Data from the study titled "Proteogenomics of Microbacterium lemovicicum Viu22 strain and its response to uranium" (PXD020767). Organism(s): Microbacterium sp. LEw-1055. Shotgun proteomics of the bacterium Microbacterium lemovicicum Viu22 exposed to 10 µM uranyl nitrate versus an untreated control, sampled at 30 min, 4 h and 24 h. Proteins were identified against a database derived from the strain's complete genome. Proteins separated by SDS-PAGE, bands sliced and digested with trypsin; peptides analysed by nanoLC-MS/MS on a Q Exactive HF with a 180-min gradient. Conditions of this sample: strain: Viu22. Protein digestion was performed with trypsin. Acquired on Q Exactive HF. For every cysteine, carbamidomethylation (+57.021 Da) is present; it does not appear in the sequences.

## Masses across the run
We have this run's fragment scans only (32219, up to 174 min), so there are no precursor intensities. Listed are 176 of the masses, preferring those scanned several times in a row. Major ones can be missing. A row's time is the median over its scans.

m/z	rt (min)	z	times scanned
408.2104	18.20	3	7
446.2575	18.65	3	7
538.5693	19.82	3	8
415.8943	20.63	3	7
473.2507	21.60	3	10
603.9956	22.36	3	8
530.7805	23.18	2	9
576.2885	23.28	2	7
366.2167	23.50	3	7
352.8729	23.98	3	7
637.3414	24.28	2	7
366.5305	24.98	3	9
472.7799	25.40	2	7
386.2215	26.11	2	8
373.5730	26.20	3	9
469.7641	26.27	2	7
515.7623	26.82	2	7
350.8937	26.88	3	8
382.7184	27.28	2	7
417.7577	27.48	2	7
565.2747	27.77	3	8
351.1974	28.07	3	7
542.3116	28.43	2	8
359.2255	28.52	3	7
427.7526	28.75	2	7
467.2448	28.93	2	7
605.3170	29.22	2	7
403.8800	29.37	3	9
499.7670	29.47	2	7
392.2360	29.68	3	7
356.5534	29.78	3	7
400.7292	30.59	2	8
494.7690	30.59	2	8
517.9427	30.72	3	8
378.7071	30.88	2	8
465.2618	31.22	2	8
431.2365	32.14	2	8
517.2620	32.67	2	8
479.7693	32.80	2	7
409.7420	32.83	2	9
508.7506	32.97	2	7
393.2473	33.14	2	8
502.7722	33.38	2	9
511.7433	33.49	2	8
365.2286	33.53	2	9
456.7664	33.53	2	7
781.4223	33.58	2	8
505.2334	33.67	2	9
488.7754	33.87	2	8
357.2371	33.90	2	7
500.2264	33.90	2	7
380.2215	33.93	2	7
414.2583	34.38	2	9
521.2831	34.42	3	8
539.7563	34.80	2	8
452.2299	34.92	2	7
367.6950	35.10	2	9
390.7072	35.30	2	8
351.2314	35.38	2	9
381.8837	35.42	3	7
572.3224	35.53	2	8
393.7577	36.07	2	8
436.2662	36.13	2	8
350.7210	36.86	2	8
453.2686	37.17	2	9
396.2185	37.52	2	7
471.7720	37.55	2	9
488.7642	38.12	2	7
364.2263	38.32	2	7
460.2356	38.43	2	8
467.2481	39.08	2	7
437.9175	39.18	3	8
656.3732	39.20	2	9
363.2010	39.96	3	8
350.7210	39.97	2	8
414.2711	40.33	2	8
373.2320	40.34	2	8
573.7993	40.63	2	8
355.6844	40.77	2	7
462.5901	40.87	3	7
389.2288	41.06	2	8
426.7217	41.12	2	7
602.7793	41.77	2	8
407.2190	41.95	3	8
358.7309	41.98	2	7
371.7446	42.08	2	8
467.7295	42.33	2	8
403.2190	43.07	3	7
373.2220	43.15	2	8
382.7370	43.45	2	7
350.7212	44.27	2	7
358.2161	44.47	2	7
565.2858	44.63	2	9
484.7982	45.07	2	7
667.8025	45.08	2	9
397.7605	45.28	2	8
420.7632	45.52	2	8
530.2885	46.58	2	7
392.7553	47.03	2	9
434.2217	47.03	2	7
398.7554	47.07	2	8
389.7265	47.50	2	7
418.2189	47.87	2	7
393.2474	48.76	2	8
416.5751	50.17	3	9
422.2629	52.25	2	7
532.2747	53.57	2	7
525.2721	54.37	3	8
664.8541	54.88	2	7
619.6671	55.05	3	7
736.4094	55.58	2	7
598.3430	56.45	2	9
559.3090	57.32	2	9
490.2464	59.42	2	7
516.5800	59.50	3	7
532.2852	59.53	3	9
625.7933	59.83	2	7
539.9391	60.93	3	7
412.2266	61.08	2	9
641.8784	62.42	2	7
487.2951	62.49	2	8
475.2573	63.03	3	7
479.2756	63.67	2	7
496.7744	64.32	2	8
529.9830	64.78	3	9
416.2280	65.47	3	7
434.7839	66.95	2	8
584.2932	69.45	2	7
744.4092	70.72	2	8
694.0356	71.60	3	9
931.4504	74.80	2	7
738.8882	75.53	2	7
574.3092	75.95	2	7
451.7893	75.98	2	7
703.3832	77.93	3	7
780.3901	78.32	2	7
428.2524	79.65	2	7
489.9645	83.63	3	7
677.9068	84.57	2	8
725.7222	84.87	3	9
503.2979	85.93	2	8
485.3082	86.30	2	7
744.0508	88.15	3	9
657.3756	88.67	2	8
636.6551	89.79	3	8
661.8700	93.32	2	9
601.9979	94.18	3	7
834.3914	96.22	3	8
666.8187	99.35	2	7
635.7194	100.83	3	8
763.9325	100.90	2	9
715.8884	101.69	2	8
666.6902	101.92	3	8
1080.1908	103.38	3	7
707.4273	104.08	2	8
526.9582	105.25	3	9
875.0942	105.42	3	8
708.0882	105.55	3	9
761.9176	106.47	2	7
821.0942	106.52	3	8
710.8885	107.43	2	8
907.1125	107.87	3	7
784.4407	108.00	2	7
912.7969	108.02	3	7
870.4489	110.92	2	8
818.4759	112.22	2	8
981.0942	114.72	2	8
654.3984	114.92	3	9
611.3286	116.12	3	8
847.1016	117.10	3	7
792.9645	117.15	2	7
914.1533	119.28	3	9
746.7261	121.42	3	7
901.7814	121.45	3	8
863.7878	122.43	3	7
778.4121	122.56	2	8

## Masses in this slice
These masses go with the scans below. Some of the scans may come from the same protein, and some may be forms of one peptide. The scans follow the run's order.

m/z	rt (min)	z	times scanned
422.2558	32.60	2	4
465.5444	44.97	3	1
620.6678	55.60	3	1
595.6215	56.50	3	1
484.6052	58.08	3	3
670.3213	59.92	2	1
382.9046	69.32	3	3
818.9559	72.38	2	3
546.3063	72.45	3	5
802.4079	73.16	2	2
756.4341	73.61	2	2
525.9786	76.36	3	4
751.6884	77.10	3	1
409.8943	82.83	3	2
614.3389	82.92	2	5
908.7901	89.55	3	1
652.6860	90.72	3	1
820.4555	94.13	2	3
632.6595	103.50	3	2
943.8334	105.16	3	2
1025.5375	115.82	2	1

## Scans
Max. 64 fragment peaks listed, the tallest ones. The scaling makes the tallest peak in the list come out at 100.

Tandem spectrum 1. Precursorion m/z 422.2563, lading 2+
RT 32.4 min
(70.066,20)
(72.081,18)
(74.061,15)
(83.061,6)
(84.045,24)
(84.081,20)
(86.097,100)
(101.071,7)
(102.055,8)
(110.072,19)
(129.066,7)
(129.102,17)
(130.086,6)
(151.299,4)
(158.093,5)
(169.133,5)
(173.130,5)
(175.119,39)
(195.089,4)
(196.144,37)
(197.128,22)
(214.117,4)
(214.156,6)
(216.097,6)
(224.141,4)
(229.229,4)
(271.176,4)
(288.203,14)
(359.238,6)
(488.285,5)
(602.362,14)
Interpretation: QITNVLR
Probability: 0.60
Runners-up: other (0.40)
Source protein: dTDP-glucose 4,6-dehydratase (NS220_11990, A0A147EVQ8, Microbacterium testaceum), if the peptide is right
What each peak is:
mz,ion
72.081,immonium V
74.061,immonium T
84.045,immonium Q-NH3
86.097,immonium L/I
101.071,a1
158.093,y1-NH3
175.119,y1
214.117,NV internal
214.156,a2
216.097,TN internal
224.141,b2-H2O
271.176,y2-NH3
288.203,y2
602.362,y5

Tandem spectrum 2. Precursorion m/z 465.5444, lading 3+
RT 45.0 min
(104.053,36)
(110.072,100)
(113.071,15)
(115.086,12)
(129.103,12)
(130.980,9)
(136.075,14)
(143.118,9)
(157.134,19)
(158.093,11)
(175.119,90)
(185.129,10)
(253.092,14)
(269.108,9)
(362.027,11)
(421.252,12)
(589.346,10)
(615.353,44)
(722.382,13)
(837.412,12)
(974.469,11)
Interpretation: TGMMHDTAEFVR
Probability: 0.90
What each peak is:
mz,ion
104.053,immonium M
110.072,immonium H
158.093,y1-NH3
175.119,y1
253.092,HD internal
269.108,MH internal
421.252,y3
722.382,y6
837.412,y7
974.469,y8

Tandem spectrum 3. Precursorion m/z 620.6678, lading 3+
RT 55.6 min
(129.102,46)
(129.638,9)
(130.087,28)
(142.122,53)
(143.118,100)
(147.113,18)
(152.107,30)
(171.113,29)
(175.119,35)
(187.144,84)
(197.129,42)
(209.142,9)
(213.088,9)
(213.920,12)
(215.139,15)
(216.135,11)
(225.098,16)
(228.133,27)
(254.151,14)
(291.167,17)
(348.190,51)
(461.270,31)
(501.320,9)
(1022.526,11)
Interpretation: LTENPERPYTVVLGGSK
Probability: 0.90
Source protein: Phosphoglycerate kinase (pgk, A0A2T7WLM4, Microbacterium testaceum)
What each peak is:
mz,ion
129.102,y1-H2O
130.087,y1-NH3
143.118,LG-CO internal
147.113,y1
171.113,LG internal
187.144,a2
197.129,b2-H2O
215.139,b2
216.135,y2-H2O
228.133,LGG internal
291.167,y3
348.190,y4
461.270,y5

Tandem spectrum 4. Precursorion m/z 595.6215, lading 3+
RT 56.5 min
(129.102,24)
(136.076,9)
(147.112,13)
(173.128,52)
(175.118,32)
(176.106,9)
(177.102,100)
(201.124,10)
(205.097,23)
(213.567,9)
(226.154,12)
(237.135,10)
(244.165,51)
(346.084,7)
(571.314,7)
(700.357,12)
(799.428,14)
Interpretation: GFTDDDVVHVEGGVNPK
Probability: 0.90
What each peak is:
mz,ion
129.102,y1-H2O
147.112,y1
177.102,a2
205.097,b2
226.154,y2-H2O
237.135,VH internal
244.165,y2
346.084,DDD internal
571.314,y6
700.357,y7
799.428,y8

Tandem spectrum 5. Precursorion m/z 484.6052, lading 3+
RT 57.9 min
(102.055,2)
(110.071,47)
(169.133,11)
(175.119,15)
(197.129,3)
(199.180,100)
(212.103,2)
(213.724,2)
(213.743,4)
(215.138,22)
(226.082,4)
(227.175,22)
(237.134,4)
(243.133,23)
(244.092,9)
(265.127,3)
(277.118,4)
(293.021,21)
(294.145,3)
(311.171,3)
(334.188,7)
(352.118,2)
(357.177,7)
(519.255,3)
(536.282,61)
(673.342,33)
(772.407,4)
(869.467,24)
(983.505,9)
Interpretation: LILENPVHPYTR
Probability: 0.99
What each peak is:
mz,ion
102.055,immonium E
110.071,immonium H
169.133,PV-CO internal
175.119,y1
197.129,PV internal
199.180,a2
212.103,NP internal
215.138,LE-CO internal
226.082,EN-H2O internal
227.175,b2
237.134,VH internal
243.133,LE internal
244.092,EN internal
311.171,NPV internal
334.188,PVH internal
357.177,LEN internal
519.255,y4-NH3
536.282,y4
673.342,y5
772.407,y6
869.467,y7
983.505,y8

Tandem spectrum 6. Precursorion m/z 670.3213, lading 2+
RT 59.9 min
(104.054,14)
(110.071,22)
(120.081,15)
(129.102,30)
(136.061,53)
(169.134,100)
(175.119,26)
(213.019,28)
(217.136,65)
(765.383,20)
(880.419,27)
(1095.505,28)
Interpretation: LMSQDSFADVAR
Probability: 0.90
What each peak is:
mz,ion
104.054,immonium M
120.081,immonium F
175.119,y1
217.136,a2
765.383,y7
880.419,y8
1095.505,y10

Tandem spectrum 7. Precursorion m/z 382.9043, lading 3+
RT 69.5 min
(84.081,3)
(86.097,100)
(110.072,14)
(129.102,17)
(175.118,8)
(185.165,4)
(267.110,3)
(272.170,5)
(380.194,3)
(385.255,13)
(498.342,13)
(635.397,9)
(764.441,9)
Interpretation: LGVIEHLLPR
Probability: 0.99
Source protein: Phosphoglycerate kinase (pgk, A0A2T7WLM4, Microbacterium testaceum)
What each peak is:
mz,ion
86.097,immonium L/I
110.072,immonium H
175.118,y1
267.110,EH internal
272.170,y2
380.194,IEH internal
385.255,y3
498.342,y4
635.397,y5
764.441,y6

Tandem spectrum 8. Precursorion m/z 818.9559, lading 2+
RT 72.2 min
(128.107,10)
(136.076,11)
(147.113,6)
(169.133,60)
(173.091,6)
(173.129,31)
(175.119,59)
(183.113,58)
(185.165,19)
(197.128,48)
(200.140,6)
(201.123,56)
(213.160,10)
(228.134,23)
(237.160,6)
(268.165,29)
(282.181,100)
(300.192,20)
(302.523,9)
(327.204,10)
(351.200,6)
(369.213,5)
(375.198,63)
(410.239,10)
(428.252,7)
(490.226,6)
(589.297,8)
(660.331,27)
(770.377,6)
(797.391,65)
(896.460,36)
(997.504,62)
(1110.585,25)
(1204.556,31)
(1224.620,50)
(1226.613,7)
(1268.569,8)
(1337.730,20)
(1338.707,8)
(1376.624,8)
Interpretation: VTVLNLTVHAVDAER
Probability: 0.99
What each peak is:
mz,ion
173.129,a2
175.119,y1
183.113,b2-H2O
185.165,VL-CO internal
200.140,LN-CO internal
201.123,b2
213.160,VL internal
228.134,LN internal
282.181,b3-H2O
300.192,b3
327.204,VLN internal
375.198,y3
428.252,TVLN internal
490.226,y4
589.297,y5
660.331,y6
797.391,y7
896.460,y8
997.504,y9
1110.585,y10

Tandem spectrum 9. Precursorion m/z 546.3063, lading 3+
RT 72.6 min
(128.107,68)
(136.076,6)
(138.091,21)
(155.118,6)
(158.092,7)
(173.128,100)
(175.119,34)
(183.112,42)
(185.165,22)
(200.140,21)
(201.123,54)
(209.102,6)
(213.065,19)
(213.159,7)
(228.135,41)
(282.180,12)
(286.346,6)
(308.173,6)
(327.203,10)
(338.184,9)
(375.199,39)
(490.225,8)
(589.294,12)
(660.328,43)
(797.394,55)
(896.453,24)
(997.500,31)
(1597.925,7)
The same neutral mass as scan 8, in a different charge state and at about the same time. Shared peaks include that scan's y1, y3, y4, y5, y6, y7, y8 and y9.
Interpretation: VTVLNLTVHAVDAER
Probability: 0.99
What each peak is:
mz,ion
158.092,y1-NH3
173.128,a2
175.119,y1
183.112,b2-H2O
185.165,VL-CO internal
200.140,LN-CO internal
201.123,b2
209.102,HA internal
213.159,VL internal
228.135,LN internal
282.180,b3-H2O
308.173,VHA internal
327.203,VLN internal
338.184,TVH internal
375.199,y3
490.225,y4
589.294,y5
660.328,y6
797.394,y7
896.453,y8
997.500,y9

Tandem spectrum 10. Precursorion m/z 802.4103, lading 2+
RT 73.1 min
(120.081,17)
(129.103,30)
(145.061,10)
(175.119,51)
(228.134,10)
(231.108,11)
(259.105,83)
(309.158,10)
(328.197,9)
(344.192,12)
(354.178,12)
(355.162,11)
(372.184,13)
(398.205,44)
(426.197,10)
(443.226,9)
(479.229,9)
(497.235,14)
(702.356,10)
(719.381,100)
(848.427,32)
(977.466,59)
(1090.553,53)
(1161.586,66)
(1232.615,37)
Interpretation: SGNLAALEEPGTAAFR
Probability: 0.99
What each peak is:
mz,ion
120.081,immonium F
145.061,b2
175.119,y1
228.134,NL internal
231.108,a3
259.105,b3
344.192,a4
354.178,b4-H2O
355.162,b4-NH3
372.184,b4
398.205,PGTAA internal
426.197,b5-NH3
443.226,b5
497.235,b6-NH3
702.356,y7-NH3
719.381,y7
848.427,y8
977.466,y9
1090.553,y10
1161.586,y11
1232.615,y12

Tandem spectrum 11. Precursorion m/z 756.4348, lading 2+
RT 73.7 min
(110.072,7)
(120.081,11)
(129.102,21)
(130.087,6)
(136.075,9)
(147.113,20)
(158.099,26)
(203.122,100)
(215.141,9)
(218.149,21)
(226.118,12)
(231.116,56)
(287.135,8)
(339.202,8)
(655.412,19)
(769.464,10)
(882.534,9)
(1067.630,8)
Interpretation: MVLTGQINPQLVAK
Probability: 0.99
Source protein: Acetylglutamate kinase (argB, A0A4Y3QHS0, Microbacterium testaceum)
What each peak is:
mz,ion
129.102,y1-H2O
130.087,y1-NH3
147.113,y1
203.122,a2
215.141,LT internal
218.149,y2
226.118,PQ internal
231.116,b2
287.135,TGQ internal
339.202,PQL internal
655.412,y6
769.464,y7
882.534,y8
1067.630,y10

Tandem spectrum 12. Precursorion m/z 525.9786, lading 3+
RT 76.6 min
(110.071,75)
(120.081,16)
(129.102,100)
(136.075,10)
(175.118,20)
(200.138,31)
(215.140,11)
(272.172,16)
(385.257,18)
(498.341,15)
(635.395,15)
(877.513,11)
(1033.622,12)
Compared with scan 7, the neutral mass is about 429.22 Da heavier. The peaks in common include scan 7's y1, y2, y3, y4 and y5.
Interpretation: VSDKLGVIEHLLPR
Probability: 0.99
Source protein: Phosphoglycerate kinase (pgk, A0A2T7WLM4, Microbacterium testaceum)
What each peak is:
mz,ion
110.071,immonium H
175.118,y1
272.172,y2
385.257,y3
498.341,y4
635.395,y5
877.513,y7
1033.622,y9

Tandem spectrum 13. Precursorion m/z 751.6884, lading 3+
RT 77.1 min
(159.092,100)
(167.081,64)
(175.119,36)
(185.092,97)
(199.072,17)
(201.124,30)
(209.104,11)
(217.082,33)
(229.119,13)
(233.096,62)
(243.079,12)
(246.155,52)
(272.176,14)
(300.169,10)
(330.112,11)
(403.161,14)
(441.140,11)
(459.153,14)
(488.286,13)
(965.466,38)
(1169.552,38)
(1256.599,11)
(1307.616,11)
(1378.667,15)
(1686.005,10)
Interpretation: no peptide assigned

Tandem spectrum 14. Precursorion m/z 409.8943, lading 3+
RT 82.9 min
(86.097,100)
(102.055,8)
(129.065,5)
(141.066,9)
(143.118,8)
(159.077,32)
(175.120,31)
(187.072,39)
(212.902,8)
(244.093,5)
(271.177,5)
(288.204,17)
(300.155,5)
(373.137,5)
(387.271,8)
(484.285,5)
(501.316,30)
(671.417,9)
Interpretation: DAGEIAGLNVLR
Probability: 0.99
What each peak is:
mz,ion
86.097,immonium L/I
102.055,immonium E
129.065,AG internal
159.077,a2
175.120,y1
187.072,b2
244.093,b3
271.177,y2-NH3
288.204,y2
300.155,GEI internal
373.137,b4
387.271,y3
484.285,y4-NH3
501.316,y4
671.417,y6

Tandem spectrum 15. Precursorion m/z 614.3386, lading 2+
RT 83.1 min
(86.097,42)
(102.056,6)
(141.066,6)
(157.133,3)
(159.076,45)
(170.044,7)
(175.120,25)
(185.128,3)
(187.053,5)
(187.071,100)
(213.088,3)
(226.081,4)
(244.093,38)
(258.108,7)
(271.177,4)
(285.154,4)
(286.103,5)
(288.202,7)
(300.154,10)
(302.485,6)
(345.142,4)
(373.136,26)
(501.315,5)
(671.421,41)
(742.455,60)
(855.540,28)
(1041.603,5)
Same neutral mass as scan 14, in a different charge state and at about the same time. The peaks in common include scan 14's b2, b3, b4, y1, y2, y4 and y6.
Interpretation: DAGEIAGLNVLR
Probability: 0.99
What each peak is:
mz,ion
86.097,immonium L/I
102.056,immonium E
157.133,IA-CO internal
159.076,a2
175.120,y1
185.128,IA internal
187.071,b2
226.081,b3-H2O
244.093,b3
258.108,AGE internal
271.177,y2-NH3
285.154,GLN internal
288.202,y2
300.154,GEI internal
345.142,a4
373.136,b4
501.315,y4
671.421,y6
742.455,y7
855.540,y8
1041.603,y10

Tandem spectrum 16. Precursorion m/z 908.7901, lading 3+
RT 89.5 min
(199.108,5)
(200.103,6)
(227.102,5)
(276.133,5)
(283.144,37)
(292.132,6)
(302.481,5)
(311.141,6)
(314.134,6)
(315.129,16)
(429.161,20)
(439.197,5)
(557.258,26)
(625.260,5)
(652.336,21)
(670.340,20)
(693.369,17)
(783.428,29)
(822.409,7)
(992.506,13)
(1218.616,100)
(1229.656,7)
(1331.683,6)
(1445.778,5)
Interpretation: YFQADVPTDDKLIPEGIEGQVAYR
Probability: 0.90
What each peak is:
mz,ion
199.108,PT internal
200.103,QA internal
227.102,PE internal
276.133,FQ internal
283.144,a2
311.141,b2
314.134,PTD internal
315.129,QAD internal
429.161,PTDD internal
439.197,b3
557.258,PTDDK internal
625.260,b5
670.340,PTDDKL internal
693.369,y6
822.409,y7
992.506,y9
1218.616,y11
1331.683,y12

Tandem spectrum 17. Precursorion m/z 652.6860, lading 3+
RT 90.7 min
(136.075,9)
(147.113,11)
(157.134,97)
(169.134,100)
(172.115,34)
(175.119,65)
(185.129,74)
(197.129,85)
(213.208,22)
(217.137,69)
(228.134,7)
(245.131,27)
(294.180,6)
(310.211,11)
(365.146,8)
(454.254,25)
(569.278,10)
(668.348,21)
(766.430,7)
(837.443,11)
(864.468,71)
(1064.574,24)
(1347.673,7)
Interpretation: MLASYNLVSLPVVDAAHR
Probability: 0.90
What each peak is:
mz,ion
136.075,immonium Y
157.134,LA-CO internal
169.134,PV-CO internal
175.119,y1
185.129,LA internal
197.129,PV internal
217.137,a2
228.134,NL internal
245.131,b2
310.211,LPV internal
365.146,SYN internal
454.254,y4
569.278,y5
668.348,y6
864.468,y8
1064.574,y10

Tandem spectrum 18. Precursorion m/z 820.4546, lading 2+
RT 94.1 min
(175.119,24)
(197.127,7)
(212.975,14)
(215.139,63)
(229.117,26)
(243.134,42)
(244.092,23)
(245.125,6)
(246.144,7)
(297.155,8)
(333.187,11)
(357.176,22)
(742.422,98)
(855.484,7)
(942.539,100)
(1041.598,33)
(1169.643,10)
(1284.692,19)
Interpretation: ELLDQVSLPQALASR
Probability: 0.99
What each peak is:
mz,ion
175.119,y1
215.139,a2
229.117,LD internal
243.134,b2
244.092,DQ internal
245.125,y2-NH3
297.155,PQA internal
333.187,y3
357.176,LDQ internal
742.422,y7
942.539,y9
1041.598,y10
1284.692,y12

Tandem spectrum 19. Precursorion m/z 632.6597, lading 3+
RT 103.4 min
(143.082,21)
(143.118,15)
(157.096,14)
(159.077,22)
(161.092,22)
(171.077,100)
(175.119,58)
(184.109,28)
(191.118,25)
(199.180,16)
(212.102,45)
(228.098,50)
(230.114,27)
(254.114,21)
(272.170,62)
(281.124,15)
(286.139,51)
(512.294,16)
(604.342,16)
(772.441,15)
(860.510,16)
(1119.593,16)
Interpretation: GATSSAVDAFEAFLTRPR
Probability: 0.90
What each peak is:
mz,ion
159.077,SA internal
175.119,y1
212.102,b3-H2O
230.114,b3
272.170,y2
286.139,AVD internal
512.294,y4-NH3
772.441,y6-NH3
860.510,y7
1119.593,y9-NH3

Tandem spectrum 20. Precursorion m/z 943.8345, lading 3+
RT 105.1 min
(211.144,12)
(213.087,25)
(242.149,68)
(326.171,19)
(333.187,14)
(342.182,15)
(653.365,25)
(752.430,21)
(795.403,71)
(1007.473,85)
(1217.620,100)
Interpretation: VAALFVEPIKGEAGVMPLPDGYLESAR
Probability: 0.60
Runners-up: other (0.40)
What each peak is:
mz,ion
211.144,PI internal
213.087,PD internal
242.149,b3
326.171,VEP internal
333.187,y3
342.182,MPL internal
795.403,y7
1007.473,y9
1217.620,y11

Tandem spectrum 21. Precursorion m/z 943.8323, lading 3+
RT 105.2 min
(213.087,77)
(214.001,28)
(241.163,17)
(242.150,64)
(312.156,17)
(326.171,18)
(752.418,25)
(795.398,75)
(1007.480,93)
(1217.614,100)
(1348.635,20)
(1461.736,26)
Interpretation: VAALFVEPIKGEAGVMPLPDGYLESAR
Probability: 0.60
Runners-up: other (0.40)
What each peak is:
mz,ion
213.087,PD internal
242.150,b3
326.171,VEP internal
795.398,y7
1007.480,y9
1217.614,y11
1348.635,y12

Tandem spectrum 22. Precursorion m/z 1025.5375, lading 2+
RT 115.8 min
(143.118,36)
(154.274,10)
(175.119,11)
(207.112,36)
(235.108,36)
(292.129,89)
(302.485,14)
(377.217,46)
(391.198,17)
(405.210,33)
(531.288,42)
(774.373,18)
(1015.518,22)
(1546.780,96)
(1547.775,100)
Interpretation: AYGIVPSSFLGALGADAGVER
Probability: 0.90
What each peak is:
mz,ion
175.119,y1
207.112,a2
235.108,b2
292.129,b3
377.217,a4
405.210,b4
531.288,y5
774.373,y8
1015.518,y11
1546.780,y16
1547.775,y16 M+1

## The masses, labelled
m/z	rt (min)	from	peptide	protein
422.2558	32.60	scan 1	QITNVLR (uncertain)	dTDP-glucose 4,6-dehydratase (A0A147EVQ8), if the peptide is right
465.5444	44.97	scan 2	TGMMHDTAEFVR	-
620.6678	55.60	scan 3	LTENPERPYTVVLGGSK	pgk
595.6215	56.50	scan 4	GFTDDDVVHVEGGVNPK	-
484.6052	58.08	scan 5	LILENPVHPYTR	-
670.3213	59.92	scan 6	LMSQDSFADVAR	-
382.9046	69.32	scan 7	LGVIEHLLPR	pgk
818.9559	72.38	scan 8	VTVLNLTVHAVDAER	-
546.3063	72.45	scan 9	VTVLNLTVHAVDAER	-
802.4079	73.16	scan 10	SGNLAALEEPGTAAFR	-
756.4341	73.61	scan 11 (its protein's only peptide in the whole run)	MVLTGQINPQLVAK	argB (rests on one peptide)
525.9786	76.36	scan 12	VSDKLGVIEHLLPR	pgk
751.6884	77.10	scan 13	unknown	-
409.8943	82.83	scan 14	DAGEIAGLNVLR	-
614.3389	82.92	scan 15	DAGEIAGLNVLR	-
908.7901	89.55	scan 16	YFQADVPTDDKLIPEGIEGQVAYR	-
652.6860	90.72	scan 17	MLASYNLVSLPVVDAAHR	-
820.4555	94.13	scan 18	ELLDQVSLPQALASR	-
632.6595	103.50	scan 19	GATSSAVDAFEAFLTRPR	-
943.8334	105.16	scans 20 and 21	VAALFVEPIKGEAGVMPLPDGYLESAR (uncertain)	-
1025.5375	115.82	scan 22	AYGIVPSSFLGALGADAGVER	-

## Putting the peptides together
- Scans 3, 7 and 12: 3 peptides of Phosphoglycerate kinase (pgk, A0A2T7WLM4, Microbacterium testaceum). These scans cover residues 186-216 of its 404 residues.